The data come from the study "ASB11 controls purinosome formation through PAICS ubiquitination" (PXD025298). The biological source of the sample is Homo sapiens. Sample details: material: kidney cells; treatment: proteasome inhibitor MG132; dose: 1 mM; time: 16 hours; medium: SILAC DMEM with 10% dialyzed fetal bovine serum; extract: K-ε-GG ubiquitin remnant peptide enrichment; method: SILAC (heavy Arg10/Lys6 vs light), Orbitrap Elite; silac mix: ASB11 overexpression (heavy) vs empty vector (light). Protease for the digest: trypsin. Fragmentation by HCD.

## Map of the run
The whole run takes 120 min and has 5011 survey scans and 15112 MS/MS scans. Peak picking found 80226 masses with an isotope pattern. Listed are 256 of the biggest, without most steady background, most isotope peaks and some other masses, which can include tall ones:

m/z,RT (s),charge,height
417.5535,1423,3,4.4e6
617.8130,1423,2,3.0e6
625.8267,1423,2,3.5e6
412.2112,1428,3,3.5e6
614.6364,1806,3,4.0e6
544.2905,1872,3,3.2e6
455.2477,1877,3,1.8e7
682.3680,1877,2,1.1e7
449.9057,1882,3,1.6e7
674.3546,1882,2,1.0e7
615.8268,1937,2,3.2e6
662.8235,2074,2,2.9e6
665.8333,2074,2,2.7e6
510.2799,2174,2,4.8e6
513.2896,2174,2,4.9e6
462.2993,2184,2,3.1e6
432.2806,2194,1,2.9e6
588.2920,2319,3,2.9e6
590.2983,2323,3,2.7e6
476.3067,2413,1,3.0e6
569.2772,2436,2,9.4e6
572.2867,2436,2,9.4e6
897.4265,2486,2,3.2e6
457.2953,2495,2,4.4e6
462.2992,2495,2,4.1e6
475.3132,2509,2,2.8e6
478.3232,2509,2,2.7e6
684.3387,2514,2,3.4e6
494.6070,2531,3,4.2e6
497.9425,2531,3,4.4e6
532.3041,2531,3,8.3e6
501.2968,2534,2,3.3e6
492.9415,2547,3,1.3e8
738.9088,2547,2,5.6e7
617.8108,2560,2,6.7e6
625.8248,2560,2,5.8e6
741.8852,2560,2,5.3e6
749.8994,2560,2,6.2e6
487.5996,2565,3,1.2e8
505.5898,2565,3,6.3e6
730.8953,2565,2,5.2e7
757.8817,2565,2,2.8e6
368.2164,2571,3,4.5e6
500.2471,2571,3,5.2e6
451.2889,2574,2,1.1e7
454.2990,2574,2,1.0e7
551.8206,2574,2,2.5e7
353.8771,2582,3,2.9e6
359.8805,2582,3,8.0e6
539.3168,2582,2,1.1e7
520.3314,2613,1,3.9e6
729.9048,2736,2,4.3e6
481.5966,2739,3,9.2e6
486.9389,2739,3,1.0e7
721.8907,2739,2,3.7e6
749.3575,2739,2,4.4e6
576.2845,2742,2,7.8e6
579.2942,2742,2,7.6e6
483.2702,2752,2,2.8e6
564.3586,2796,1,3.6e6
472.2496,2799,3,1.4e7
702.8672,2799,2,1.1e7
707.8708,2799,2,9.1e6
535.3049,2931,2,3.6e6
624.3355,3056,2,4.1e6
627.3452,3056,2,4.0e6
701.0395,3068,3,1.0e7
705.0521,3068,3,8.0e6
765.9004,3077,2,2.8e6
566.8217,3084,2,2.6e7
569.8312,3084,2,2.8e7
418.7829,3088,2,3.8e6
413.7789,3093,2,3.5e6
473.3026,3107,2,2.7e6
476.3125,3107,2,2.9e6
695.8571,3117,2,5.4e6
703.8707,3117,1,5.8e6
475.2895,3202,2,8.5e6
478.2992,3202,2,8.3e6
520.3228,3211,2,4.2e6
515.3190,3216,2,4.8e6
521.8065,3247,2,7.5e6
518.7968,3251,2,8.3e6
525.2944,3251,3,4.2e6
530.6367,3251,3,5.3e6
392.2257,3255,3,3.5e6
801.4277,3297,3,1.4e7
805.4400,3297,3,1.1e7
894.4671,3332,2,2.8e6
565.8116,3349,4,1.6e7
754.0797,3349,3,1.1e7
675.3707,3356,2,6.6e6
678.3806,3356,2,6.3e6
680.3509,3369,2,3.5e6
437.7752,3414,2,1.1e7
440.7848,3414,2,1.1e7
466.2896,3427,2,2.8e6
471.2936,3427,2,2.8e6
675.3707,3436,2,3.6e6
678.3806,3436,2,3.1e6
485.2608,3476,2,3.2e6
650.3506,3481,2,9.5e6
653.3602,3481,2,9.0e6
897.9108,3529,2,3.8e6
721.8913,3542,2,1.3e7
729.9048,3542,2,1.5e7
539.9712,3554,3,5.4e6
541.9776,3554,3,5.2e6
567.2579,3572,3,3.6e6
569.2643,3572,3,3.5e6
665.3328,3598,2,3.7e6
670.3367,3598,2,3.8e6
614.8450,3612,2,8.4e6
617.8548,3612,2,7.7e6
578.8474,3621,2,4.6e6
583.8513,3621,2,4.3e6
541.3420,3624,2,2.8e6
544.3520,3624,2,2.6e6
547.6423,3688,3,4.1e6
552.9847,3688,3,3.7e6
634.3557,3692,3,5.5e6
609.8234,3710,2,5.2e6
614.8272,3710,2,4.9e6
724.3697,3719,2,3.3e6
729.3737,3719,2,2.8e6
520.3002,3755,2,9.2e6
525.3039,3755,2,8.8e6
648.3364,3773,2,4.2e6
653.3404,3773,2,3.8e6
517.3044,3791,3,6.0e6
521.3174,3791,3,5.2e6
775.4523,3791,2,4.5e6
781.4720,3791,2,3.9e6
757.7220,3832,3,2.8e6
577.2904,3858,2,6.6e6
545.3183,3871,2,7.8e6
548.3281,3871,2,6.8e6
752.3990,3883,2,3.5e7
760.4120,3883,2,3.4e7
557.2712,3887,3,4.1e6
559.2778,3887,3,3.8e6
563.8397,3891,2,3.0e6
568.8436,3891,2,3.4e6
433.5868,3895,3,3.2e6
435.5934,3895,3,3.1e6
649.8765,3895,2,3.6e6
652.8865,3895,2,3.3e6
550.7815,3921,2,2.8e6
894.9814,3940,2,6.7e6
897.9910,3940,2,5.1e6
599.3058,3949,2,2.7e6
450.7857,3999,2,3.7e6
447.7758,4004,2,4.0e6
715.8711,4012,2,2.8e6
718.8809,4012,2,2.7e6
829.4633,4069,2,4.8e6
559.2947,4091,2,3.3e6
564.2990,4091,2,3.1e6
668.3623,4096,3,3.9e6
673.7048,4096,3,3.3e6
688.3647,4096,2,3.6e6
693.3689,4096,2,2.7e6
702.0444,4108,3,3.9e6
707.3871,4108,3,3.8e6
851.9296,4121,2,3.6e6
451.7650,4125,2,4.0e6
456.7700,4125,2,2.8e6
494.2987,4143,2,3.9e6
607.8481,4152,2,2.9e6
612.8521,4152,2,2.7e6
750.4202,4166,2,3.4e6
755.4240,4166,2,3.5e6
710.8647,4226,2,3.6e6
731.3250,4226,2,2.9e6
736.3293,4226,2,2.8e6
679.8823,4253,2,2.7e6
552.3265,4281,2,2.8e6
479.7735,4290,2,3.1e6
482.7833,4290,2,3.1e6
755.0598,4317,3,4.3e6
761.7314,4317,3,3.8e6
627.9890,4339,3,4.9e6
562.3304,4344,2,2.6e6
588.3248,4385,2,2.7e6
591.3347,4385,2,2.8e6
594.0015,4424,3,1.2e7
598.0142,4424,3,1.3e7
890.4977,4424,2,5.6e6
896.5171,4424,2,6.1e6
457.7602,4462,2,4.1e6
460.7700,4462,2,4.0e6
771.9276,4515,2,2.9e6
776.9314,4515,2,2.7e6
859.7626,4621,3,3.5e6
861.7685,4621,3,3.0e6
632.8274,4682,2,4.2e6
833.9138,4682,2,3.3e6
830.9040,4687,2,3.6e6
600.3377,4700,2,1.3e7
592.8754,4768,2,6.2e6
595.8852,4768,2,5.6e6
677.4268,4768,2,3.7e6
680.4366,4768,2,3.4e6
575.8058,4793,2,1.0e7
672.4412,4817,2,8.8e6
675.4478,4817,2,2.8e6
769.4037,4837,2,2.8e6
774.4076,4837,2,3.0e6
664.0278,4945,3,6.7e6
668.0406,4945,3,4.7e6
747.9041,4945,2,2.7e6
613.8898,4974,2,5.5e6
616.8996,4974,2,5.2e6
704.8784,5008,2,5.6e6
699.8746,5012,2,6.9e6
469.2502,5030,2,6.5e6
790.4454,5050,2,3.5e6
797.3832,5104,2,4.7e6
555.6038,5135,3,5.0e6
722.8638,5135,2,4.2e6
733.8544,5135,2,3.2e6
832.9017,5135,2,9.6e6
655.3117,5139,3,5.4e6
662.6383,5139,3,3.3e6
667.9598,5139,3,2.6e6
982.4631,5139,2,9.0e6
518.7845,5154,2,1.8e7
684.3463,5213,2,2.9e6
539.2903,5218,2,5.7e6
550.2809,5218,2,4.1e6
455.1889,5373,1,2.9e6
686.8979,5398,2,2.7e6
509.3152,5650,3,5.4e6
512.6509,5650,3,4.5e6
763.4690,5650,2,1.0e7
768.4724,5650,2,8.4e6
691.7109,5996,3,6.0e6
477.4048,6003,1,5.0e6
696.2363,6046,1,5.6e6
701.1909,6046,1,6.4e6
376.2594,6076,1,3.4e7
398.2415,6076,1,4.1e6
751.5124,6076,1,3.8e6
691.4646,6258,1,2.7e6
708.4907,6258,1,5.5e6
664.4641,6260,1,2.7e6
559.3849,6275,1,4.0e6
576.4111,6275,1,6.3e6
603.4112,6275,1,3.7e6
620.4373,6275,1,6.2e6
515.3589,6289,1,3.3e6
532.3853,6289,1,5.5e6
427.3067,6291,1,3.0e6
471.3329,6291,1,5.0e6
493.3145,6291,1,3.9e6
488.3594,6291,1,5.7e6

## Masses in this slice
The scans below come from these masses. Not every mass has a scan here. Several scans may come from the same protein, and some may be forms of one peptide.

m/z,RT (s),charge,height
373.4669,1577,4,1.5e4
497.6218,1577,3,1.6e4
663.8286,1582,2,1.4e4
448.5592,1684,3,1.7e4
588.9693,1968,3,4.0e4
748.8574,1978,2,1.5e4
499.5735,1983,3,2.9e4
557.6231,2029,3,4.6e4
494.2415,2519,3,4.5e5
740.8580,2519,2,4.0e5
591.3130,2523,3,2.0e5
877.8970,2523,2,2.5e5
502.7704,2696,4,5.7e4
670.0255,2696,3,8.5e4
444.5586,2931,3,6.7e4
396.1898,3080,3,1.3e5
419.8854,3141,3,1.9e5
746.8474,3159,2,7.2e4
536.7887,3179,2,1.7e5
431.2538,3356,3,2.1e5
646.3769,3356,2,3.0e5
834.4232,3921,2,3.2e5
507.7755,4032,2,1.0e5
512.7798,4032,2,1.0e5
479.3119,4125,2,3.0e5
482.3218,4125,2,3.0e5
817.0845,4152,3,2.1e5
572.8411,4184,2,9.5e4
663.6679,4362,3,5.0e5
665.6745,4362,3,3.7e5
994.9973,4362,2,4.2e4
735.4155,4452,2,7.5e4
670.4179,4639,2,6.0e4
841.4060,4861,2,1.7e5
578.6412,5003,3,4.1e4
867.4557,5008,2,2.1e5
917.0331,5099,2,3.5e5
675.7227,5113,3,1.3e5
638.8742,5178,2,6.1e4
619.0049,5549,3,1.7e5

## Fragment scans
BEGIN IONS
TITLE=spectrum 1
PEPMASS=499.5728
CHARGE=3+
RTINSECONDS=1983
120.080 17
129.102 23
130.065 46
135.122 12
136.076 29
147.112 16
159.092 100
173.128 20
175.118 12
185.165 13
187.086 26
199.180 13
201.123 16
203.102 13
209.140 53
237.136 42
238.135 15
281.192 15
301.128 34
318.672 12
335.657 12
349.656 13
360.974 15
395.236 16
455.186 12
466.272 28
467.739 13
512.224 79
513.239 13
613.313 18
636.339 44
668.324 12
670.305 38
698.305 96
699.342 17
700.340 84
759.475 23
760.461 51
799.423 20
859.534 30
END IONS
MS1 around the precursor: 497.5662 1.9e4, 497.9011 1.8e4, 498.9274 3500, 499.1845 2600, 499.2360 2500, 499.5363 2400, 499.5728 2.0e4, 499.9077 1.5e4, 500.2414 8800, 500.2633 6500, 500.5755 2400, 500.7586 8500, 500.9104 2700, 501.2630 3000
Putative IDs:
1) HYGPGWVSM(+15.99)ANAGK(+6.02) [0.99]
Fragment annotation: y3 (281.19); y4 (395.24); y5 (466.27); y6 (613.31); y7 (700.34); b2 (301.13); b5 (512.22); b6 (698.31); b6++ (349.66); y1-H2O (135.12); y7-CH4SO (636.34); y10-NH3++ (513.24); a6 (670.31); immonium Y (136.08); immonium W (159.09)

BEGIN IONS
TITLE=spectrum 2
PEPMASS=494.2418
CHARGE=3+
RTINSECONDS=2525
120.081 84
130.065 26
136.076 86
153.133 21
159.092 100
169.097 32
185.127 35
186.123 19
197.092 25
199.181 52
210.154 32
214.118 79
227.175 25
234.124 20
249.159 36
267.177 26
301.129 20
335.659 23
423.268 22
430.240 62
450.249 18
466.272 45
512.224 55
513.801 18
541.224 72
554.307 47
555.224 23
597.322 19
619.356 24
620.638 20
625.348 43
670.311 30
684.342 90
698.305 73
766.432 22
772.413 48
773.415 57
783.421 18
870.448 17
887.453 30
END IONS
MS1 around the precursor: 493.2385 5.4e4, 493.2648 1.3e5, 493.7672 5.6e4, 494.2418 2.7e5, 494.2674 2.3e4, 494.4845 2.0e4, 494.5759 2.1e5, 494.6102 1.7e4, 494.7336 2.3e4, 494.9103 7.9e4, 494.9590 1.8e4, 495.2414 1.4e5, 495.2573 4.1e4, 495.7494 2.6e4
Relative to scan 1, the neutral mass is about 15.99 Da lighter. Recurring here: that scan's b2, b5, b6 and y5. Shifted by that mass: scan 1's y7 to 684.34.
Putative IDs:
1) HYGPGWVSMANAGK(+6.02) [0.99]
Fragment annotation: y1 (153.13); y2 (210.15); y5 (466.27); y7 (684.34); y8 (783.42); b2 (301.13); b5 (512.22); b6 (698.31); a6 (670.31); immonium Y (136.08); immonium W (159.09)

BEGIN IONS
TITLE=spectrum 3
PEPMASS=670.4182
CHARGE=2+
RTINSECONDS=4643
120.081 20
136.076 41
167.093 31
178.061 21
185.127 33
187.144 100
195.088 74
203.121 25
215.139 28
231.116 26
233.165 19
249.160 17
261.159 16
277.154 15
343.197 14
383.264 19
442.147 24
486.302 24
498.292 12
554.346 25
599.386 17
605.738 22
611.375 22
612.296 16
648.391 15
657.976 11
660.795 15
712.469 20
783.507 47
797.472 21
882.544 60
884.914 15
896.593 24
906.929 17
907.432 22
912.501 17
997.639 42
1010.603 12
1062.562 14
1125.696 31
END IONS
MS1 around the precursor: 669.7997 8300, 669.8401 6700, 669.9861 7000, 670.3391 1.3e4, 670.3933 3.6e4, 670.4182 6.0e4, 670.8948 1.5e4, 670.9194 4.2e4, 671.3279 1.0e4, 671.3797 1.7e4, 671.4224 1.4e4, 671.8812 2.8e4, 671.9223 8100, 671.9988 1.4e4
Putative IDs:
1) TLQTIALLGYLK(+6.02) [0.99]
Fragment annotation: y4 (486.30); y5 (599.39); y6 (712.47); y7 (783.51); y8 (896.59); y9 (997.64); y10 (1125.70); b2 (215.14); b3 (343.20); y10-H2O++ (554.35); y11-NH3++ (611.38); a2 (187.14); internal IA (185.13); internal YL-CO (249.16); internal YL (277.15); immonium Y (136.08)

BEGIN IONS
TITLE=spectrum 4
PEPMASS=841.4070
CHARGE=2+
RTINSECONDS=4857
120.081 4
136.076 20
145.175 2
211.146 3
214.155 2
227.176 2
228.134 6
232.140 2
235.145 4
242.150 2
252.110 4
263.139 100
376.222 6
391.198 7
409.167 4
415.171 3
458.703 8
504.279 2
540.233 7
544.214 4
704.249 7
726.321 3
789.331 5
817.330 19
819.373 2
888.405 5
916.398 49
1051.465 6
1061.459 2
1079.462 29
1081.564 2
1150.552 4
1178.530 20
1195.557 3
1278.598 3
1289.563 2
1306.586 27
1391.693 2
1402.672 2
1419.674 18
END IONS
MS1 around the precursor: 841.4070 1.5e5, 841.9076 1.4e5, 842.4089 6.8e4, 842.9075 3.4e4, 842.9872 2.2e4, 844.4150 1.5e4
Putative IDs:
1) HNYEC(+57.02)LVYVQLPF [0.99]
Fragment annotation: y2 (263.14); y3 (376.22); y4 (504.28); b2 (252.11); b3 (415.17); b4 (544.21); b5 (704.25); b6 (817.33); b6++ (409.17); b7 (916.40); b7++ (458.70); b8 (1079.46); b8++ (540.23); b9 (1178.53); b10 (1306.59); b11 (1419.67); b8-H2O (1061.46); b10-NH3 (1289.56); a6 (789.33); a7 (888.41); a8 (1051.47); a10 (1278.60); a11 (1391.69); internal LP (211.15); internal QL-CO (214.16); internal VQ (228.13); internal QL (242.15); internal YVQ (391.20); immonium F (120.08); immonium Y (136.08)

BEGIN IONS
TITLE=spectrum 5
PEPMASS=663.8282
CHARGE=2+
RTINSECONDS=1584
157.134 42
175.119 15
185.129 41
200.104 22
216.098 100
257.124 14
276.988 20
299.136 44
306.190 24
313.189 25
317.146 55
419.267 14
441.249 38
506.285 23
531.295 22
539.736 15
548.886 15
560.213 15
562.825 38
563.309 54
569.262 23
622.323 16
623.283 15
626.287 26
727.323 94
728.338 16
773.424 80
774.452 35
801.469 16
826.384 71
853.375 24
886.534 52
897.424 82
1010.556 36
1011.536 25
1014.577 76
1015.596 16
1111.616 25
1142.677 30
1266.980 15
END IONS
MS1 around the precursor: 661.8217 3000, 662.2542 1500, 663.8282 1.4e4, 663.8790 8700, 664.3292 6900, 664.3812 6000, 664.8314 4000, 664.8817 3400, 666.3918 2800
Putative IDs:
1) TNTLAVTGGEDDK(+6.02) [0.99]
Fragment annotation: y5 (569.26); y6 (626.29); y7 (727.32); y8 (826.38); y9 (897.42); b2 (216.10); b3 (317.15); b3-H2O (299.14); y7 isotope (728.34)

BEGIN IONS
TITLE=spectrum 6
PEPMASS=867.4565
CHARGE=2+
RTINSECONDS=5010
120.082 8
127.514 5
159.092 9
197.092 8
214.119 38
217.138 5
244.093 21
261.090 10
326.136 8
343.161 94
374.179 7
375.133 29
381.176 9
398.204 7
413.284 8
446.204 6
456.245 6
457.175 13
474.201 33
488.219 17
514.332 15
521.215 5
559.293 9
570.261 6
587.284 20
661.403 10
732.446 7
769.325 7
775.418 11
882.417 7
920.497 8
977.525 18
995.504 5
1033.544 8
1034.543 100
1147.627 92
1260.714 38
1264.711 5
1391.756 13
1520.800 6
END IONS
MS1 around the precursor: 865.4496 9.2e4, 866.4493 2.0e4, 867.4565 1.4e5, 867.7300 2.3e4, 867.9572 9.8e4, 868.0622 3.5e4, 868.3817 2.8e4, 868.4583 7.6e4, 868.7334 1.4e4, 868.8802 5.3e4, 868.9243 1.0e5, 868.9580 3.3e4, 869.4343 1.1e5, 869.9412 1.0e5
Putative IDs:
1) VNEMIIGGGMAFTFLK(+6.02) [0.99]
Fragment annotation: y3 (413.28); y4 (514.33); y5 (661.40); y6 (732.45); y8 (920.50); y9 (977.53); y10 (1034.54); y11 (1147.63); y12 (1260.71); y13 (1391.76); y14 (1520.80); b2 (214.12); b3 (343.16); b4 (474.20); b5 (587.28); b2-NH3 (197.09); b3-NH3 (326.14); b4-NH3 (457.18); b5-NH3 (570.26); a4 (446.20); a5 (559.29); internal NE (244.09); internal EM (261.09); internal EMI (374.18); internal NEM (375.13); internal NEMI (488.22); immonium F (120.08)

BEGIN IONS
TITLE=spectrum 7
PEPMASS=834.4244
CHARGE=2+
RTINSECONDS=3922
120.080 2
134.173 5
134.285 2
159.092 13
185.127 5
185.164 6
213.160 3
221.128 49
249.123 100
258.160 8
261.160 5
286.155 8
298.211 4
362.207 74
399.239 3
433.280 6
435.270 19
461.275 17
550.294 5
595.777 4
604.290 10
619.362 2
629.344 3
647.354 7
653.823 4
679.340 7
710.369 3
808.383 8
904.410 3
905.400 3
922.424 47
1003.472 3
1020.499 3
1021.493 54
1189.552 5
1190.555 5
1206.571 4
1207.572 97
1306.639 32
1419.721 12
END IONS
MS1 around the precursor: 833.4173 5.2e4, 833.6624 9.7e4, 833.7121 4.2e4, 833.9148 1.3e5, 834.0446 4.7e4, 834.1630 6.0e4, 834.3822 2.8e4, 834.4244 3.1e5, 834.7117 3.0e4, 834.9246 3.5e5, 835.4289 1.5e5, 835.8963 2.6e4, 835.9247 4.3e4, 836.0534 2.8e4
Putative IDs:
1) TFLVWVNEEDHLR(+10.01) [0.99]
Fragment annotation: y1 (185.13); y2 (298.21); y3 (435.27); y4 (550.29); y5 (679.34); y6 (808.38); y7 (922.42); y8 (1021.49); y9 (1207.57); y9++ (604.29); y10 (1306.64); y10++ (653.82); y11 (1419.72); y11++ (710.37); b2 (249.12); b3 (362.21); b4 (461.28); b5 (647.35); y7-H2O (904.41); y7-NH3 (905.40); y9-H2O (1189.55); y9-NH3 (1190.56); y9-NH3++ (595.78); b5-H2O (629.34); a2 (221.13); a4 (433.28); a5 (619.36); internal LV-CO (185.16); internal LV (213.16); internal VW-CO (258.16); internal FL (261.16); internal VW (286.16); internal LVW (399.24); immonium F (120.08); immonium W (159.09)

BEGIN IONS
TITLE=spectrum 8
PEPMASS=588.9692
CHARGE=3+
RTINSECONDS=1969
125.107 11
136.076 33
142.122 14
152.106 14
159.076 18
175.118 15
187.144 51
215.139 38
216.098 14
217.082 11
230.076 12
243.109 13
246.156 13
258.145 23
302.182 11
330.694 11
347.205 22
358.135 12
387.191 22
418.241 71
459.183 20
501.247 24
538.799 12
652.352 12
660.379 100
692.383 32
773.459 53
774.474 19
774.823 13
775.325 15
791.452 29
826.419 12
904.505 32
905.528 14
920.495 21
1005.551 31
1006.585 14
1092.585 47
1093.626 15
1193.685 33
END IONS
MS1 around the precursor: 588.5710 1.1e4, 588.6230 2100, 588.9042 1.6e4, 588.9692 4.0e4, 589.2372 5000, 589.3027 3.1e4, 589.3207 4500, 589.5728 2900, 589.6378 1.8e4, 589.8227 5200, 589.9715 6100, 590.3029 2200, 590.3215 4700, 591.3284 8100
Putative IDs:
1) LTDNQTSTMIK(+114.04)ATAR [0.99]
Fragment annotation: y1 (175.12); y2 (246.16); y3 (347.21); y4 (418.24); y5 (660.38); y5++ (330.69); y6 (773.46); y7 (904.51); y8 (1005.55); y9 (1092.59); b2 (215.14); a2 (187.14); internal TD (217.08); internal DN (230.08); internal NQ (243.11); internal DNQ (358.14); internal TDNQ (459.18); y6 isotope (774.47)

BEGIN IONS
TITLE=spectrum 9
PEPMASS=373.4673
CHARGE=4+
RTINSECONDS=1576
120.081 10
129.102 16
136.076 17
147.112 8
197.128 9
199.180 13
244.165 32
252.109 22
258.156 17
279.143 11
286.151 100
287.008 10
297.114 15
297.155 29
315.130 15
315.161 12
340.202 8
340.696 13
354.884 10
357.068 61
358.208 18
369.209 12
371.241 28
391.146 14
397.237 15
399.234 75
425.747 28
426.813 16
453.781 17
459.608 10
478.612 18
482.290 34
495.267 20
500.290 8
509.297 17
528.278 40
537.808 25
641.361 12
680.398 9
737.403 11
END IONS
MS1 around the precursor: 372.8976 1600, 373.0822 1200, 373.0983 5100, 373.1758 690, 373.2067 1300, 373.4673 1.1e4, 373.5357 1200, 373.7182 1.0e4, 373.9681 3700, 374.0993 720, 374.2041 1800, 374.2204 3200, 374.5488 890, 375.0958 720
Putative IDs:
1) RELELLK(+114.04)HNPK [0.99]
Fragment annotation: y1 (147.11); y2 (244.17); y3 (358.21); y4 (495.27); y5 (737.40); y5++ (369.21); y6++ (425.75); y7++ (482.29); b2 (286.15); b3 (399.23); b4 (528.28); b5 (641.36); y1-H2O (129.10); y3-H2O (340.20); y8-H2O++ (537.81); a2 (258.16); a3 (371.24); a4 (500.29); internal HN (252.11)

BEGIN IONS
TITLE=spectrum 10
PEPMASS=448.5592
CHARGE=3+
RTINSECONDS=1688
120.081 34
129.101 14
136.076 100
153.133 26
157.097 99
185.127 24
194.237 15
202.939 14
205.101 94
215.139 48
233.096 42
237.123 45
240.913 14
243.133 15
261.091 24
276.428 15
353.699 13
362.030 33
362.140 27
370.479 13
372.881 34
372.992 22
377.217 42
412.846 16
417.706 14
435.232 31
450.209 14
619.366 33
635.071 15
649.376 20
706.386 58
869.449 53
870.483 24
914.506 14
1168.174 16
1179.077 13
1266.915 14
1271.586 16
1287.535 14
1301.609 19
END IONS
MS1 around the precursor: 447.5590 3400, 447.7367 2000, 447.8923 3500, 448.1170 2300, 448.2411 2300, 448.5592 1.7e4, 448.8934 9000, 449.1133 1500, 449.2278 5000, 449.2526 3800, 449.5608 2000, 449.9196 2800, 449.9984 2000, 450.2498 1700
Putative IDs:
1) TMEIYSK(+114.04)TTR [0.99]
Fragment annotation: y3 (377.22); y4 (619.37); y5 (706.39); y5++ (353.70); y6 (869.45); y6++ (435.23); b2 (233.10); b3 (362.14); a2 (205.10); internal EI-CO (215.14); internal EI (243.13); internal ME (261.09); immonium Y (136.08)

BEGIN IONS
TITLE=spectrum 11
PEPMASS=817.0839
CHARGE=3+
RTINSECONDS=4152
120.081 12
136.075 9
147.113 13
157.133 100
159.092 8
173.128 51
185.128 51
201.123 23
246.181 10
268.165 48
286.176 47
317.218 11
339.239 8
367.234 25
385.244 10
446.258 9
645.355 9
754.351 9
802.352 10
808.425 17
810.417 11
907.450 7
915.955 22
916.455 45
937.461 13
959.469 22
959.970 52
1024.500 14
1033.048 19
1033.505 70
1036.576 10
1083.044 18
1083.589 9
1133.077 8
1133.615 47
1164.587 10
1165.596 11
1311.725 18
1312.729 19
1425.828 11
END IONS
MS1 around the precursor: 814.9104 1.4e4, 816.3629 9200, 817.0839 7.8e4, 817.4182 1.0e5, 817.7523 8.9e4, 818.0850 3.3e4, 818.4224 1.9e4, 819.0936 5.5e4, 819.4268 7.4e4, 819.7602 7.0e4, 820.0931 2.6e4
Putative IDs:
1) AITVFSPDGHLFQVEYAQEAVK [0.99]
Fragment annotation: y1 (147.11); y2 (246.18); y3 (317.22); y4 (446.26); y6 (645.36); y7 (808.43); y8 (937.46); y10 (1164.59); y16++ (915.96); y17++ (959.47); b2 (185.13); b3 (286.18); b4 (385.24); y18-NH3++ (1024.50); b3-H2O (268.17); b4-H2O (367.23); a2 (157.13); internal TV-CO (173.13); internal TV (201.12); immonium F (120.08); immonium Y (136.08); y16++ isotope (916.46); y10 isotope (1165.60)

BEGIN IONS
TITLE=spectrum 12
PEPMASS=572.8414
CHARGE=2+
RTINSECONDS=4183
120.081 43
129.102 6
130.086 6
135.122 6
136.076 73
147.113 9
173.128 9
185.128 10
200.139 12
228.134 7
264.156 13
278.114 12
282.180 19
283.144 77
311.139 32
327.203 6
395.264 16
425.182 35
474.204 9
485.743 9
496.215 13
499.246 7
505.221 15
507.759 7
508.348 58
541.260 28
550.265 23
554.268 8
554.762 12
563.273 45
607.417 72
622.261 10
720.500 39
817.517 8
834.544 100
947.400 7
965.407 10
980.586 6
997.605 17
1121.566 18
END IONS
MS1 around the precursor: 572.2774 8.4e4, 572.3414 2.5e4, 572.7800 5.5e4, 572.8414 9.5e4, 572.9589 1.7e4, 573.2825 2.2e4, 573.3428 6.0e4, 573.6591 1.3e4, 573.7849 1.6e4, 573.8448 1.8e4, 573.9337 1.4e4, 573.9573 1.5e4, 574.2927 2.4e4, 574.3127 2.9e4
Putative IDs:
1) FYNLVLLPR(+10.01) [0.99]
Fragment annotation: y1 (185.13); y2 (282.18); y3 (395.26); y4 (508.35); y5 (607.42); y6 (720.50); y7 (834.54); y8 (997.61); b2 (311.14); b3 (425.18); y7-NH3 (817.52); y8-NH3 (980.59); a2 (283.14); internal NL-CO (200.14); internal NL (228.13); internal YN (278.11); internal NLV (327.20); immonium F (120.08); immonium Y (136.08)

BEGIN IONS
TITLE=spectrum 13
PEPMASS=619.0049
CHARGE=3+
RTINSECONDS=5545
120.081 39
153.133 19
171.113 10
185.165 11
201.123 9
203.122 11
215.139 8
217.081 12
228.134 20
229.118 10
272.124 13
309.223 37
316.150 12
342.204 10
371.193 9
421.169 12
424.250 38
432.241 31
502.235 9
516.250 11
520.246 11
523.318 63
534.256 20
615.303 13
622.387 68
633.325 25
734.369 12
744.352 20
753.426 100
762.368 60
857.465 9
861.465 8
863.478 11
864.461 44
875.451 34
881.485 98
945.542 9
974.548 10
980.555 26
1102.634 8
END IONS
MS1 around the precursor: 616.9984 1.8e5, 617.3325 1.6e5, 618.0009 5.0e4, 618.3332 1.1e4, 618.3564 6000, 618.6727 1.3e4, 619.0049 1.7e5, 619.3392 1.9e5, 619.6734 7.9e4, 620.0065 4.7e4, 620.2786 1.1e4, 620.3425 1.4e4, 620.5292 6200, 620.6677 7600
Putative IDs:
1) LGFSEVELVQMVVDGVK(+6.02) [0.99]
Fragment annotation: y1 (153.13); y3 (309.22); y4 (424.25); y5 (523.32); y6 (622.39); y7 (753.43); y8 (881.49); y9 (980.56); b2 (171.11); b5 (534.26); b6 (633.33); b7 (762.37); b8 (875.45); y8-H2O (863.48); y8-NH3 (864.46); y8-H2O++ (432.24); b5-H2O (516.25); b7-H2O (744.35); a7 (734.37); internal EV-CO (201.12); internal SE (217.08); internal VQ (228.13); internal EV (229.12); internal VDG (272.12); internal SEV (316.15); internal VEL (342.20); internal VVDG (371.19); internal GFSE (421.17); immonium F (120.08)

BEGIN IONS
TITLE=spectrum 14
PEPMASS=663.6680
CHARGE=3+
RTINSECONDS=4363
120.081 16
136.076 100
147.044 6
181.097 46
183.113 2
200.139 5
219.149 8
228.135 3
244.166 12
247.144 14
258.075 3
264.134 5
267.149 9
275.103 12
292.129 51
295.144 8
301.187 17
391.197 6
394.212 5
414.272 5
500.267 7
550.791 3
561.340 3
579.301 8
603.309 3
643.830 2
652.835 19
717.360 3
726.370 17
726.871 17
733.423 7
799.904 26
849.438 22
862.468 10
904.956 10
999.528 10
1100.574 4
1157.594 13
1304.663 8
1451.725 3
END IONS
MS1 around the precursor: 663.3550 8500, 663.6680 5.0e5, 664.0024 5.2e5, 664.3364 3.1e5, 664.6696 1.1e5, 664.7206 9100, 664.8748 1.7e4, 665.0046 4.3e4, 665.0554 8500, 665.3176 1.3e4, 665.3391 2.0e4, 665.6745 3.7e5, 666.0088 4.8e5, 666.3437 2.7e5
Putative IDs:
1) YQVFFFGTHETAFLGPK [0.99]
Fragment annotation: y2 (244.17); y3 (301.19); y4 (414.27); y5 (561.34); y7 (733.42); y8 (862.47); y9 (999.53); y9++ (500.27); y10 (1100.57); y10++ (550.79); y11 (1157.59); y11++ (579.30); y12 (1304.66); y12++ (652.84); y13 (1451.73); y13++ (726.37); y14++ (799.90); y15++ (849.44); b2 (292.13); b3 (391.20); y12-H2O++ (643.83); y13-H2O++ (717.36); y16-NH3++ (904.96); b2-NH3 (275.10); a2 (264.13); internal QV-CO (200.14); internal VF-CO (219.15); internal QV (228.14); internal VF (247.14); internal FF-CO (267.15); internal FF (295.14); internal VFF (394.21); immonium F (120.08); immonium Y (136.08); y13++ isotope (726.87)

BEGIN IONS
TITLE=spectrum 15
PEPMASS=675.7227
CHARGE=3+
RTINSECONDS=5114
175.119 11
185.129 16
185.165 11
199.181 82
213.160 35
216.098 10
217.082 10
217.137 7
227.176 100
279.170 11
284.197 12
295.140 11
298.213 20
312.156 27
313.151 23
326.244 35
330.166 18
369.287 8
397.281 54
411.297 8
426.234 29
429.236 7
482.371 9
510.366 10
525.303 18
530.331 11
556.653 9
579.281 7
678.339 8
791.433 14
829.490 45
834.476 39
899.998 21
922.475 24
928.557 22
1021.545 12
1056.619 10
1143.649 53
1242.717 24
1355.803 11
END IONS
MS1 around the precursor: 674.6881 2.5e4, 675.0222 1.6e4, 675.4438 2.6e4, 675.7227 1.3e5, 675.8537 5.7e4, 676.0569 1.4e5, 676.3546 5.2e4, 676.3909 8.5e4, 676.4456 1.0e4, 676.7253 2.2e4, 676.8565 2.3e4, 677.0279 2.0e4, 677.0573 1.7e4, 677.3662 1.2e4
Putative IDs:
1) LLMPSQLVSQVGK(+114.04)ELLR [0.99]
Fragment annotation: y1 (175.12); y4 (530.33); y6 (829.49); y7 (928.56); y8 (1056.62); y9 (1143.65); y10 (1242.72); y11 (1355.80); y14++ (834.48); y14+++ (556.65); y15++ (900.00); b2 (227.18); a2 (199.18); internal LV-CO (185.17); internal LV (213.16); internal SQ (216.10); internal PSQ-H2O (295.14); internal PSQ (313.15); internal PSQL (426.23); internal PSQLV (525.30)

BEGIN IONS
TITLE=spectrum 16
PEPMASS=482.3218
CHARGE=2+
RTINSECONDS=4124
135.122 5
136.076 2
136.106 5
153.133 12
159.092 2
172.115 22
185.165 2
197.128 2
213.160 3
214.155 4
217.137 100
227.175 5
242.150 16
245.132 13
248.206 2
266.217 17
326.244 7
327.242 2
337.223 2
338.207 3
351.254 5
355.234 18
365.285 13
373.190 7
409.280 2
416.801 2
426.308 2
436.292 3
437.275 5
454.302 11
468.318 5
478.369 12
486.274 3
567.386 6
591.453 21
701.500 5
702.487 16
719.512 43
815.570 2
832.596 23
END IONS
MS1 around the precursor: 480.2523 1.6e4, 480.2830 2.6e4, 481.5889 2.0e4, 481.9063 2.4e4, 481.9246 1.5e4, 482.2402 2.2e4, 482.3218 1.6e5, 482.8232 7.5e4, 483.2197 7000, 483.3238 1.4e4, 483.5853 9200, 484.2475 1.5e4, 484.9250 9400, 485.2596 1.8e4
Putative IDs:
1) MLQLLVLK(+6.02) [0.99]
Fragment annotation: y1 (153.13); y2 (266.22); y3 (365.29); y4 (478.37); y5 (591.45); y6 (719.51); y7 (832.60); y7++ (416.80); b2 (245.13); b3 (373.19); b4 (486.27); y1-H2O (135.12); y1-NH3 (136.11); y2-H2O (248.21); y6-NH3 (702.49); y7-NH3 (815.57); a2 (217.14); internal LV-CO (185.17); internal LV (213.16); internal LQ-CO (214.16); internal LL (227.18); internal LQ (242.15); internal LLV (326.24); internal LQL (355.23); internal QLLV (454.30); internal LQLL (468.32); internal LLV isotope (327.24)

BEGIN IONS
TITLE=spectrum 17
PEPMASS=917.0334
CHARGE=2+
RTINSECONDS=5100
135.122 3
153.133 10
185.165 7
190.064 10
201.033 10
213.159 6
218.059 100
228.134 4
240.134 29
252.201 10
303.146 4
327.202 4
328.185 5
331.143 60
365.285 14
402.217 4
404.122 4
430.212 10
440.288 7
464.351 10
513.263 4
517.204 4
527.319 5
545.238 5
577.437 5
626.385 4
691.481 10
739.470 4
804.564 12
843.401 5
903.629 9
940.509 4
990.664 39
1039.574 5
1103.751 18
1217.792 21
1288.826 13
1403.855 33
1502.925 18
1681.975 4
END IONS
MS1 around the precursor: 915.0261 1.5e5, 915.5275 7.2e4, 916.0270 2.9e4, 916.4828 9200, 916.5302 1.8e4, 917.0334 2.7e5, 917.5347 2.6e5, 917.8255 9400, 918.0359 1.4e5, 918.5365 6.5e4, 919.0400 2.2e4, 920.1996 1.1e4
Putative IDs:
1) GC(+57.02)IVDANLSVLNLVIVK(+6.02) [0.99]
Fragment annotation: y1 (153.13); y2 (252.20); y3 (365.29); y4 (464.35); y5 (577.44); y6 (691.48); y7 (804.56); y8 (903.63); y9 (990.66); y10 (1103.75); y11 (1217.79); y12 (1288.83); y13 (1403.86); y14 (1502.93); b2 (218.06); b3 (331.14); b4 (430.21); b5 (545.24); b8 (843.40); y1-H2O (135.12); a2 (190.06); a3 (303.15); a4 (402.22); internal IV-CO (185.17); internal IV (213.16); internal NL (228.13); internal VLN (327.20); internal IVD (328.19); internal VLNL (440.29)

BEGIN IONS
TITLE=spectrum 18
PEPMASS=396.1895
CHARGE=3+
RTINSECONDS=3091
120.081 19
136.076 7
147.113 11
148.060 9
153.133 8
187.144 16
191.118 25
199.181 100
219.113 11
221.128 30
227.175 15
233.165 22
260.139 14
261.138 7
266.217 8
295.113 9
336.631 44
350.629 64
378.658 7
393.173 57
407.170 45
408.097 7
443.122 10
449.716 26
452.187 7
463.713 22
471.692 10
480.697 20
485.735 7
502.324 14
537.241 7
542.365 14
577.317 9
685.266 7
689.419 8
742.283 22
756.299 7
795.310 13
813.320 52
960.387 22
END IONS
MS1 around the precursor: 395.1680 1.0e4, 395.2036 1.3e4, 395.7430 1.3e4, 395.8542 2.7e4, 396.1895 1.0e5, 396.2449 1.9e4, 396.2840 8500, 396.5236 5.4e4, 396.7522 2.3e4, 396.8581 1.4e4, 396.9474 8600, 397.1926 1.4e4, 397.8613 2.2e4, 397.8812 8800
Putative IDs:
1) EDEHSSELLK [0.70]
2) something unlisted [0.30]
Fragment annotation: y1 (147.11); y3++ (187.14); y4 (502.32); b6 (685.27)

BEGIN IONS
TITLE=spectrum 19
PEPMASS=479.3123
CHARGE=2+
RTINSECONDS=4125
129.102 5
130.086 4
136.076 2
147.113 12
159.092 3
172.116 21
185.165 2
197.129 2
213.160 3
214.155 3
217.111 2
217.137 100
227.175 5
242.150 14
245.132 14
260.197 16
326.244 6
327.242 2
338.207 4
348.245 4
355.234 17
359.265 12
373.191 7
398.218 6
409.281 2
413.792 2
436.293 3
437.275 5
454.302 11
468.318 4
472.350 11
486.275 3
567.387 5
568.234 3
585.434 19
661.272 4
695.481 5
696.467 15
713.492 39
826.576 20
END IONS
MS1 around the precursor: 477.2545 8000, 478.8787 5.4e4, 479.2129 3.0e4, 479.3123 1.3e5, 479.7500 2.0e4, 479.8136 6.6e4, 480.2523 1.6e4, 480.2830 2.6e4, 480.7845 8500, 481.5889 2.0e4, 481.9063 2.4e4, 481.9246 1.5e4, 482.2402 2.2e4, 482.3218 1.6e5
Compared with scan 16, the neutral mass is about 6.02 Da lighter. Recurring here: that scan's b2, b3 and b4. Shifted by that mass: scan 16's y1 to 147.11, y2 to 260.20, y3 to 359.27, y4 to 472.35, y5 to 585.43.
Putative IDs:
1) MLQLLVLK [0.99]
Fragment annotation: y1 (147.11); y2 (260.20); y3 (359.27); y4 (472.35); y5 (585.43); y6 (713.49); y7 (826.58); y7++ (413.79); b2 (245.13); b3 (373.19); b4 (486.28); y1-H2O (129.10); y1-NH3 (130.09); y6-NH3 (696.47); a2 (217.14); internal LV-CO (185.17); internal LV (213.16); internal LQ-CO (214.16); internal LL (227.18); internal LQ (242.15); internal LLV (326.24); internal LQL (355.23); internal QLLV (454.30); internal LQLL (468.32); internal LLV isotope (327.24)

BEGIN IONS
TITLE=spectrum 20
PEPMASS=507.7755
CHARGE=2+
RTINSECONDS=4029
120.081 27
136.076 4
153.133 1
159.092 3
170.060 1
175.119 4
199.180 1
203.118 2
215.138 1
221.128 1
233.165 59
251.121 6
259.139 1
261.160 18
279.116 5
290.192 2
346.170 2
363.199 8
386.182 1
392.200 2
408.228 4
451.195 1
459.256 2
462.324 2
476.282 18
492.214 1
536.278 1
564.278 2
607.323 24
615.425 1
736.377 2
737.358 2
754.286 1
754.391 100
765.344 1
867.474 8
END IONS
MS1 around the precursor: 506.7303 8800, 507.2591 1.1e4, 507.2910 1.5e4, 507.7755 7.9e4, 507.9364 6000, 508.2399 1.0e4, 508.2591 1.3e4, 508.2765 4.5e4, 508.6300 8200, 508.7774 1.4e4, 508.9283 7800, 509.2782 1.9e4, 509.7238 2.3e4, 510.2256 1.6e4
Putative IDs:
1) FIFMLSTR [0.99]
Fragment annotation: y1 (175.12); y3 (363.20); y4 (476.28); y5 (607.32); y6 (754.39); y7 (867.47); b2 (261.16); b3 (408.23); y2-NH3 (259.14); y3-NH3 (346.17); y4-NH3 (459.26); y6-H2O (736.38); y6-NH3 (737.36); a2 (233.17); internal FM-CO (251.12); internal FM (279.12); internal IFM (392.20); immonium F (120.08)

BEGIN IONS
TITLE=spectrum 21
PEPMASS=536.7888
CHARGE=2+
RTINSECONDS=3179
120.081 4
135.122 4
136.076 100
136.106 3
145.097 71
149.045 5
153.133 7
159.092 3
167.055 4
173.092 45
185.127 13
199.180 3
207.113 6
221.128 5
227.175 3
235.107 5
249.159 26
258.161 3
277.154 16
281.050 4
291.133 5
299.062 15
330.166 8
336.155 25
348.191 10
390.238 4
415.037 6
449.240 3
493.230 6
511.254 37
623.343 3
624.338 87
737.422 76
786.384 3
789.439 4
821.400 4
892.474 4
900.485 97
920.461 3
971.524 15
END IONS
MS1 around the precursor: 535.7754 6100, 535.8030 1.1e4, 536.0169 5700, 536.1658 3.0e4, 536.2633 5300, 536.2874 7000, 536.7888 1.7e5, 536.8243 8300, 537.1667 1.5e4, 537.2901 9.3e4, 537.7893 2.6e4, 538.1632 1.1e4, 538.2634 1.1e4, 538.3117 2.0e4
Putative IDs:
1) TAYLLYYR(+10.01) [0.99]
Fragment annotation: y1 (185.13); y2 (348.19); y3 (511.25); y4 (624.34); y5 (737.42); y6 (900.49); y7 (971.52); b2 (173.09); b3 (336.16); b4 (449.24); a2 (145.10); internal LL-CO (199.18); internal AY-CO (207.11); internal LL (227.18); internal AY (235.11); internal YL-CO (249.16); internal YL (277.15); internal YLL (390.24); immonium Y (136.08)

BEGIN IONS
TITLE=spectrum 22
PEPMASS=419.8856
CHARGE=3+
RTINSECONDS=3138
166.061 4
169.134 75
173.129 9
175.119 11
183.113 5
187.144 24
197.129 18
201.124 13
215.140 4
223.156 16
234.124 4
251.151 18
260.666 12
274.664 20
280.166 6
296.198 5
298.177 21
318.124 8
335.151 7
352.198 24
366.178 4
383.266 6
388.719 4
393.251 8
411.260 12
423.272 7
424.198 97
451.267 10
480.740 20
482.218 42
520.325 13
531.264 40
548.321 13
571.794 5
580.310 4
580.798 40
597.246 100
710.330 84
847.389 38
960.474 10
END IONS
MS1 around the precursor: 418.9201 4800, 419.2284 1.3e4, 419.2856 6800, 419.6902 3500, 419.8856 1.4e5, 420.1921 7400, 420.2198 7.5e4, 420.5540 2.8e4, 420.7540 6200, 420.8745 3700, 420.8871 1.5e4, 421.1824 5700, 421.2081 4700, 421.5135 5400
Putative IDs:
1) PVTLHIDFC(+57.02)R [0.99]
Fragment annotation: y1 (175.12); y2 (335.15); y3 (482.22); y4 (597.25); y5 (710.33); y6 (847.39); y6++ (424.20); y7 (960.47); y7++ (480.74); y8++ (531.26); y9++ (580.80); b2 (197.13); b3 (298.18); b4 (411.26); b5 (548.32); b5++ (274.66); b7++ (388.72); y2-NH3 (318.12); y9-H2O++ (571.79); b3-H2O (280.17); b4-H2O (393.25); a2 (169.13); a4 (383.27); a5 (520.33); internal VT-CO (173.13); internal VT-H2O (183.11); internal TL-CO (187.14); internal VT (201.12); internal TL (215.14); internal LH-CO (223.16); internal LH (251.15); internal TLH (352.20); internal HID (366.18); internal VTLH (451.27)

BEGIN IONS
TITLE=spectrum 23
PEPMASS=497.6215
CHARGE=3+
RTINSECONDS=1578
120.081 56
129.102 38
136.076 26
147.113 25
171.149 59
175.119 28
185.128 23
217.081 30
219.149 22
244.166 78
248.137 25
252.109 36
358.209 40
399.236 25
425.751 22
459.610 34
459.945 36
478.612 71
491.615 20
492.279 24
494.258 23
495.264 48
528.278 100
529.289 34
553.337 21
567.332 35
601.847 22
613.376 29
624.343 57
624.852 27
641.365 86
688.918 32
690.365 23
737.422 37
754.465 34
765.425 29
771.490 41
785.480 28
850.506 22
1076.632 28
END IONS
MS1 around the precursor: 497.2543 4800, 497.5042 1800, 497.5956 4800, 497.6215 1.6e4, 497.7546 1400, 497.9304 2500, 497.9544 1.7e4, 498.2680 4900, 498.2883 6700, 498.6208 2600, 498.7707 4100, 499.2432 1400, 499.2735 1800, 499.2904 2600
The same neutral mass as scan 9, at another charge and at about the same time. Recurring here: that scan's b3, b4, b5, y1, y2, y3, y4 and y6++.
Putative IDs:
1) RELELLK(+114.04)HNPK [0.99]
Fragment annotation: y1 (147.11); y2 (244.17); y3 (358.21); y4 (495.26); y4++ (248.14); y5 (737.42); y6 (850.51); y6++ (425.75); b3 (399.24); b4 (528.28); b5 (641.37); b6 (754.47); b8++ (567.33); b9++ (624.34); y1-H2O (129.10); a5 (613.38); parent-H2O+++ (491.62); internal HN (252.11); b4 isotope (529.29); b9++ isotope (624.85)

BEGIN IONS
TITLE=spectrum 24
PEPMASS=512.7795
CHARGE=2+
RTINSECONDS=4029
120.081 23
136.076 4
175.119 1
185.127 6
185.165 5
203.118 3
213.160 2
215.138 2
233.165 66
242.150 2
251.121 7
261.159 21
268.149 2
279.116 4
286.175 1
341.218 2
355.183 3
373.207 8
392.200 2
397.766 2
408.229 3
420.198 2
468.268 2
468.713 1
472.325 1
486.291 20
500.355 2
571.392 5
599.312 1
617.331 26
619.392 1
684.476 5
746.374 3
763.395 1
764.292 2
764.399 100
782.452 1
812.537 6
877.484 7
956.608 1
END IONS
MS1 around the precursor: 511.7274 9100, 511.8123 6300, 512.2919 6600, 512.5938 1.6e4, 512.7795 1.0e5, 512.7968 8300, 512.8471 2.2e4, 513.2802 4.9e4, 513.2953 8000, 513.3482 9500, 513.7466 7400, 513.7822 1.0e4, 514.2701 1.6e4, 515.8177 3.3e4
Relative to scan 20, the neutral mass is about 10.01 Da heavier. The peaks in common include scan 20's b2 and b3. Shifted by that mass: that scan's y1 to 185.13, y3 to 373.21, y4 to 486.29, y5 to 617.33, y6 to 764.40.
Putative IDs:
1) FIFMLSTR(+10.01) [0.99]
Fragment annotation: y1 (185.13); y2 (286.18); y3 (373.21); y4 (486.29); y5 (617.33); y6 (764.40); y7 (877.48); b2 (261.16); b3 (408.23); a2 (233.17); internal FM-CO (251.12); internal FM (279.12); internal IFM (392.20); immonium F (120.08)

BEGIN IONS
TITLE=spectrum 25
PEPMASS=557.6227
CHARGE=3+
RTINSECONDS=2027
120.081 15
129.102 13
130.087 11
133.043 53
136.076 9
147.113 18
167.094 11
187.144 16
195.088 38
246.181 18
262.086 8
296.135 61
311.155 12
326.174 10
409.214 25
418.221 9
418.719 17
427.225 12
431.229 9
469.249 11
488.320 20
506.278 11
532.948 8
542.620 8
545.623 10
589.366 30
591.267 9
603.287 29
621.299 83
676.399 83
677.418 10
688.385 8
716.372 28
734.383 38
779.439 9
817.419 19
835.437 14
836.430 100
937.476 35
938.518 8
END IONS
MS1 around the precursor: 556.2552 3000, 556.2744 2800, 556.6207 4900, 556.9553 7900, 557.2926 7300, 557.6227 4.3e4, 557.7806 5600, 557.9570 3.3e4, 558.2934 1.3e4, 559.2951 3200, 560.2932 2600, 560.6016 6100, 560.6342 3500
Putative IDs:
1) GHTPLDLTC(+57.02)STK(+114.04)VK [0.99]
Fragment annotation: y1 (147.11); y2 (246.18); y3 (488.32); y4 (589.37); y5 (676.40); y6 (836.43); y6++ (418.72); y7 (937.48); y7++ (469.25); b2 (195.09); b3 (296.14); b5 (506.28); b6 (621.30); b6++ (311.16); b7 (734.38); b8 (835.44); b8++ (418.22); y1-H2O (129.10); y1-NH3 (130.09); b6-H2O (603.29); b7-H2O (716.37); b8-H2O (817.42); b8-H2O++ (409.21); a2 (167.09); internal TC(+57.02) (262.09); internal PLD (326.17); internal TPLD (427.23); internal STK(+114.04) (431.23); immonium C(cam) (133.04)

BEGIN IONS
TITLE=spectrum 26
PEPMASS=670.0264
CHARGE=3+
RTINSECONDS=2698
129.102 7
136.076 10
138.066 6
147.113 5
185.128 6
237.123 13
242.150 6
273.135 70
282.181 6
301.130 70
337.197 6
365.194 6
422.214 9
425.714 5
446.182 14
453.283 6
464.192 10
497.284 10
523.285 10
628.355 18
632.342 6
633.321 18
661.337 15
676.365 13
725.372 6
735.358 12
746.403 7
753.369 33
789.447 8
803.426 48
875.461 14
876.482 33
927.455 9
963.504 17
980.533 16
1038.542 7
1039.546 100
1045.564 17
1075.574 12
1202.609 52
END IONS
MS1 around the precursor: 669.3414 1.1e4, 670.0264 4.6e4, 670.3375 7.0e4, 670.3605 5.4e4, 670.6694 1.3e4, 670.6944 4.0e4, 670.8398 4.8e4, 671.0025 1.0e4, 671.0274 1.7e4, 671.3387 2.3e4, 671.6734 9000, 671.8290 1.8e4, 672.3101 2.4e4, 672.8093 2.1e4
Putative IDs:
1) LGGHGPSFPLK(+114.04)GITEQQK [0.99]
Fragment annotation: y1 (147.11); y5 (633.32); y6 (746.40); y7 (803.43); y8 (1045.56); y8++ (523.29); y10++ (628.36); b4 (365.19); b5 (422.21); b8 (753.37); b9++ (425.71); b10 (963.50); y1-H2O (129.10); b8-H2O (735.36); a4 (337.20); a8 (725.37); internal PLK(+114.04) (453.28)

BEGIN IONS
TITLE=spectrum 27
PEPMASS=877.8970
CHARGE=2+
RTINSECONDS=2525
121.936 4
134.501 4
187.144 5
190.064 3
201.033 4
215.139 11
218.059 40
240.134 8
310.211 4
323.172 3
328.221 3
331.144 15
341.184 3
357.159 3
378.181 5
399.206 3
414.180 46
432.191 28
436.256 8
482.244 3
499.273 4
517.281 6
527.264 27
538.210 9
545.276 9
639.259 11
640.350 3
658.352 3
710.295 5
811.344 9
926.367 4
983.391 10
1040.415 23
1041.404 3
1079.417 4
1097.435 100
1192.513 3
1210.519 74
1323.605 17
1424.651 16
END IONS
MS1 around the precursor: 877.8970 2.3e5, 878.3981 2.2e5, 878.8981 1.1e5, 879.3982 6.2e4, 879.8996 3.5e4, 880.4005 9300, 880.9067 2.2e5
Putative IDs:
1) GC(+57.02)ITIIGGGDTATC(+57.02)C(+57.02)AK [0.99]
Fragment annotation: y3 (378.18); y4 (538.21); y5 (639.26); y6 (710.30); y7 (811.34); y8 (926.37); y9 (983.39); y10 (1040.42); y11 (1097.44); y12 (1210.52); y13 (1323.61); y14 (1424.65); b2 (218.06); b3 (331.14); b4 (432.19); b5 (545.28); y11-H2O (1079.42); y12-H2O (1192.51); b4-H2O (414.18); b5-H2O (527.26); b6-H2O (640.35); a2 (190.06); a5 (517.28); internal IT-CO (187.14); internal IT (215.14); internal ITI-H2O (310.21); internal ITI (328.22); y10 isotope (1041.40)

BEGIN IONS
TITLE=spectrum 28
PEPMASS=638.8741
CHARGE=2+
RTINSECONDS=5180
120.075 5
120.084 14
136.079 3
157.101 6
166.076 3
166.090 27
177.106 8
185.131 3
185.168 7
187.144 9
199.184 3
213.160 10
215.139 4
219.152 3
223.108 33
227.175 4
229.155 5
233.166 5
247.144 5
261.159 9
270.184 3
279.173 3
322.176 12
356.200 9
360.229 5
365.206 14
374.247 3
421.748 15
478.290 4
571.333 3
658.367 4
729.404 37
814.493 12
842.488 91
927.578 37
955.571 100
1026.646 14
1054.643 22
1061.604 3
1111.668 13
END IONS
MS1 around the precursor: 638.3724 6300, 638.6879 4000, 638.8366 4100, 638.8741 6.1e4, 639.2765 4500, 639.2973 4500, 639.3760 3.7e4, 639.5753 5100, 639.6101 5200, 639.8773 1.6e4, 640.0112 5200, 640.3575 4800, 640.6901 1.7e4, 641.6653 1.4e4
Putative IDs:
1) RPFGISALIVGF [0.99]
Fragment annotation: y2 (223.11); y3 (322.18); b5 (571.33); b6 (658.37); b7 (729.40); b7++ (365.21); b8 (842.49); b8++ (421.75); b9 (955.57); b9++ (478.29); b10 (1054.64); b11 (1111.67); b7-H2O++ (356.20); a8 (814.49); a9 (927.58); a10 (1026.65); internal VG (157.10); internal AL (185.13); internal IV-CO (185.17); internal LI-CO (199.18); internal IV (213.16); internal LI (227.18); internal IVG (270.18)

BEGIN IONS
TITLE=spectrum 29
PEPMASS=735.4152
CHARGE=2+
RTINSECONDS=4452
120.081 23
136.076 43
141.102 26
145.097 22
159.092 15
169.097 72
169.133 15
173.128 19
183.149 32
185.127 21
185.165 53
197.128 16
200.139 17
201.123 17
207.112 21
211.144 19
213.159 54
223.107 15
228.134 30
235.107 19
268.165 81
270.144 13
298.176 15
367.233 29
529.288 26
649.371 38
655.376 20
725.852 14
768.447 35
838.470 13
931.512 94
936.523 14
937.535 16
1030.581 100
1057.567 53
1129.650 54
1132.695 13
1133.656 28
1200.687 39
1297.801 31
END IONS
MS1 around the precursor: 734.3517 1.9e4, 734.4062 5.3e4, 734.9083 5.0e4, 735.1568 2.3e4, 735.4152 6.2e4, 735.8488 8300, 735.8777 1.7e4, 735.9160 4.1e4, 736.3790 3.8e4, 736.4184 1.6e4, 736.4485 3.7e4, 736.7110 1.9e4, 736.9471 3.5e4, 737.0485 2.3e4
Putative IDs:
1) TAPAVVYIEILDR(+10.01) [0.99]
Fragment annotation: y1 (185.13); y6 (768.45); y7 (931.51); y8 (1030.58); y9 (1129.65); y10 (1200.69); y11++ (649.37); b3 (270.14); a2 (145.10); internal AP-CO (141.10); internal AP (169.10); internal PAV (268.17); internal PAVV (367.23); immonium Y (136.08)

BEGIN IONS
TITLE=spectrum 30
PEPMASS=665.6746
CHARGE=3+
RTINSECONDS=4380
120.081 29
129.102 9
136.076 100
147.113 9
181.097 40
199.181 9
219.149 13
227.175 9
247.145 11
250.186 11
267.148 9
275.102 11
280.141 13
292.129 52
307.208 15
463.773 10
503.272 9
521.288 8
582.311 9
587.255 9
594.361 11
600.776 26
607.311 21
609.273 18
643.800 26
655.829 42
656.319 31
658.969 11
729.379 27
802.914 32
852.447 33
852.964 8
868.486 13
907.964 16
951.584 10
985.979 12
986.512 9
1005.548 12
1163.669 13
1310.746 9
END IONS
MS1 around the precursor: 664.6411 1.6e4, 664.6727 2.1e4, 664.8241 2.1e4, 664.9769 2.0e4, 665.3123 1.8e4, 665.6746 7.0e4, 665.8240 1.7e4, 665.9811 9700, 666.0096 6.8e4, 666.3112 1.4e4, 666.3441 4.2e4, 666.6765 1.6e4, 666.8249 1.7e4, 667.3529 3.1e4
Against scan 14, this peptide measures about 6.02 Da heavier. Shared peaks include scan 14's b2. Moved by the same mass, divided by the ion's charge: scan 14's y2 to 250.19, y3 to 307.21, y8 to 868.49, y9 to 1005.55, y9++ to 503.27.
Putative IDs:
1) YQVFFFGTHETAFLGPK(+6.02) [0.99]
Fragment annotation: y2 (250.19); y3 (307.21); y8 (868.49); y9 (1005.55); y9++ (503.27); y11++ (582.31); y13++ (729.38); y14++ (802.91); y15++ (852.45); b2 (292.13); y16-NH3++ (907.96); b2-NH3 (275.10); internal VF-CO (219.15); internal VF (247.15); immonium F (120.08); immonium Y (136.08)

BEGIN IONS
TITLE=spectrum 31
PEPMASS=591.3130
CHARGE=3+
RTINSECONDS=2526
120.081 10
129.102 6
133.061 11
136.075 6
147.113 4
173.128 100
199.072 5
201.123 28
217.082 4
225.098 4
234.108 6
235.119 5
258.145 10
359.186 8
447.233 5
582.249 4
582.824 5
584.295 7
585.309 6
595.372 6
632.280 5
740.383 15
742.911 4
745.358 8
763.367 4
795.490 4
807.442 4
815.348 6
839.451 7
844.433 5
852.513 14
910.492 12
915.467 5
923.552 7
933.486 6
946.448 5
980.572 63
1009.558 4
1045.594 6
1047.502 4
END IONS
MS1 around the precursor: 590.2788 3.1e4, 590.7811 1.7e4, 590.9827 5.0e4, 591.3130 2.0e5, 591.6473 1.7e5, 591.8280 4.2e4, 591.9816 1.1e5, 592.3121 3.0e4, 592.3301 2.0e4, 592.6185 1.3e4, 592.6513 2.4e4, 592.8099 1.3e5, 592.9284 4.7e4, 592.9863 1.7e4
Putative IDs:
1) ESAPHQIVAVGVHWNK [0.99]
Fragment annotation: y1 (147.11); y3 (447.23); y4 (584.30); y6 (740.38); y7 (839.45); y8 (910.49); y9 (1009.56); y13++ (742.91); b2 (217.08); b7 (763.37); b9 (933.49); y1-H2O (129.10); b2-H2O (199.07); b6-H2O (632.28); b7-H2O (745.36); b8-H2O (844.43); b9-H2O (915.47); parent-H2O+++ (585.31)

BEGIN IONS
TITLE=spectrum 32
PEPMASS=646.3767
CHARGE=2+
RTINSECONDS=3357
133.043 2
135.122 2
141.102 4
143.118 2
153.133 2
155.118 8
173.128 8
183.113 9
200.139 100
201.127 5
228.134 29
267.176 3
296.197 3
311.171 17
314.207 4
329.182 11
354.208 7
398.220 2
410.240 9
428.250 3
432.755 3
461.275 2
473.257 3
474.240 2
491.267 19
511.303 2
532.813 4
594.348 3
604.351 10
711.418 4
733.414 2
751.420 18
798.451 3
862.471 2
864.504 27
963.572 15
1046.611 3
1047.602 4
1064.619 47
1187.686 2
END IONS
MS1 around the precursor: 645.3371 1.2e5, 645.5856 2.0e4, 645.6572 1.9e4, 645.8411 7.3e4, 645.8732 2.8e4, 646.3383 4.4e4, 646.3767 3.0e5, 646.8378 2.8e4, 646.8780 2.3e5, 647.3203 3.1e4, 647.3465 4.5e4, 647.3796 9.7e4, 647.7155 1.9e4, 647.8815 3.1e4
Putative IDs:
1) NITVLFLHSNK(+6.02) [0.99]
Fragment annotation: y1 (153.13); y2 (267.18); y3 (354.21); y4 (491.27); y5 (604.35); y6 (751.42); y7 (864.50); y7++ (432.76); y8 (963.57); y9 (1064.62); y9++ (532.81); b2 (228.13); b3 (329.18); b4 (428.25); y1-H2O (135.12); y4-H2O (473.26); y4-NH3 (474.24); y6-H2O (733.41); y9-H2O (1046.61); y9-NH3 (1047.60); b3-H2O (311.17); b4-H2O (410.24); a2 (200.14); internal TV-CO (173.13); internal TV-H2O (183.11); internal TV (201.13); internal ITV-H2O (296.20); internal ITV (314.21); internal FLH (398.22); internal TVLF (461.28); internal LFLH (511.30)

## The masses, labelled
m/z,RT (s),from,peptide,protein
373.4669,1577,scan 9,RELELLK(+114.04)HNPK,USP22
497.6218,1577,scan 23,RELELLK(+114.04)HNPK,USP22
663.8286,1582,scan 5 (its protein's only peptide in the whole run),TNTLAVTGGEDDK(+6.02),AAMP (rests on one peptide)
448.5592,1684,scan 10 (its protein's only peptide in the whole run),TMEIYSK(+114.04)TTR,RFC2 (rests on one peptide)
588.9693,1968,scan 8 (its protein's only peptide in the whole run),LTDNQTSTMIK(+114.04)ATAR,AGO4 (or a close relative) (rests on one peptide)
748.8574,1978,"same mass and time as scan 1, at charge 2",HYGPGWVSM(+15.99)ANAGK(+6.02),PPIB
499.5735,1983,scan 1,HYGPGWVSM(+15.99)ANAGK(+6.02),PPIB
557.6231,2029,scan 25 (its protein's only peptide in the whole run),GHTPLDLTC(+57.02)STK(+114.04)VK,NFKB2 (rests on one peptide)
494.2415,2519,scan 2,HYGPGWVSMANAGK(+6.02),PPIB
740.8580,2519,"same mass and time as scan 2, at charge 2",HYGPGWVSMANAGK(+6.02),PPIB
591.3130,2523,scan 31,ESAPHQIVAVGVHWNK,TDRD12
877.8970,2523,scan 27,GC(+57.02)ITIIGGGDTATC(+57.02)C(+57.02)AK,PGK1
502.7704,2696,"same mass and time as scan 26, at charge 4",LGGHGPSFPLK(+114.04)GITEQQK,XRCC5
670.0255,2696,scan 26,LGGHGPSFPLK(+114.04)GITEQQK,XRCC5
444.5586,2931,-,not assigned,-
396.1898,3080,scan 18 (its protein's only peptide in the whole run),EDEHSSELLK (uncertain),"CASS4, if the peptide is right (rests on one peptide)"
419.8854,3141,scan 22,PVTLHIDFC(+57.02)R,TDRD12
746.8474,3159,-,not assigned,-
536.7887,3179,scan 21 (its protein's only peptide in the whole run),TAYLLYYR(+10.01),USP10 (rests on one peptide)
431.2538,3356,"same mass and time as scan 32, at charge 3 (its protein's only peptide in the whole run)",NITVLFLHSNK(+6.02),ERBIN (rests on one peptide)
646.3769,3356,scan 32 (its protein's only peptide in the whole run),NITVLFLHSNK(+6.02),ERBIN (rests on one peptide)
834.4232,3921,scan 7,TFLVWVNEEDHLR(+10.01),CKB
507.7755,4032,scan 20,FIFMLSTR,SMARCA1
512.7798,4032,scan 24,FIFMLSTR(+10.01),SMARCA1
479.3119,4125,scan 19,MLQLLVLK,TDRD12
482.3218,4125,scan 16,MLQLLVLK(+6.02),TDRD12
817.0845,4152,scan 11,AITVFSPDGHLFQVEYAQEAVK,PSMA8 (or a close relative)
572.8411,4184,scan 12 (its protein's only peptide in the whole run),FYNLVLLPR(+10.01),BYSL (rests on one peptide)
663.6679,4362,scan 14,YQVFFFGTHETAFLGPK,HDGF
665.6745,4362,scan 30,YQVFFFGTHETAFLGPK(+6.02),HDGF
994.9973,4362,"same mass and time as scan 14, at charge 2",YQVFFFGTHETAFLGPK,HDGF
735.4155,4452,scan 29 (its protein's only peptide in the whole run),TAPAVVYIEILDR(+10.01),HTRA2 (rests on one peptide)
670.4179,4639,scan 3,TLQTIALLGYLK(+6.02),SMARCA1
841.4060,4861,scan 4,HNYEC(+57.02)LVYVQLPF,XRCC5
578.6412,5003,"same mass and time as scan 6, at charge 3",VNEMIIGGGMAFTFLK(+6.02),PGK1
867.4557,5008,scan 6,VNEMIIGGGMAFTFLK(+6.02),PGK1
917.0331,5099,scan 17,GC(+57.02)IVDANLSVLNLVIVK(+6.02),RPS6
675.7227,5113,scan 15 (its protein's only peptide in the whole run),LLMPSQLVSQVGK(+114.04)ELLR,DDIT4 (rests on one peptide)
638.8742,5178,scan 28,RPFGISALIVGF,PSMA8 (or a close relative)
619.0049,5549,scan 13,LGFSEVELVQMVVDGVK(+6.02),CKB

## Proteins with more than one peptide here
- Scans 3, 20 and 24: 2 peptides of SWI/SNF-related matrix-associated actin-dependent regulator of chromatin subfamily A member 1 (SMARCA1, P28370). These scans cover residues 215-226 and 556-563 of its 1042 residues.
- Scans 4 and 26: 2 peptides of X-ray repair cross-complementing protein 5 (XRCC5, P13010). These scans cover residues 185-202 and 414-426 of its 732 residues.
- Scans 6 and 27: 2 peptides of Phosphoglycerate kinase 1 (PGK1, P00558). These scans cover residues 231-246 and 366-382 of its 417 residues.
- Scans 7 and 13: 2 peptides of Creatine kinase B-type (CKB, P12277). These scans cover residues 224-236 and 342-358 of its 381 residues.
- Scans 11 and 28: 2 peptides of Proteasome subunit alpha-type 8 (PSMA8, Q8TAA3). These scans cover residues 8-29 and 133-144 of its 256 residues. Each could also come from a close relative.
- Scans 16, 19, 22 and 31: 3 peptides of Putative ATP-dependent RNA helicase TDRD12 (TDRD12, Q587J7). These scans cover residues 1-8, 132-141 and 604-619 of its 1177 residues.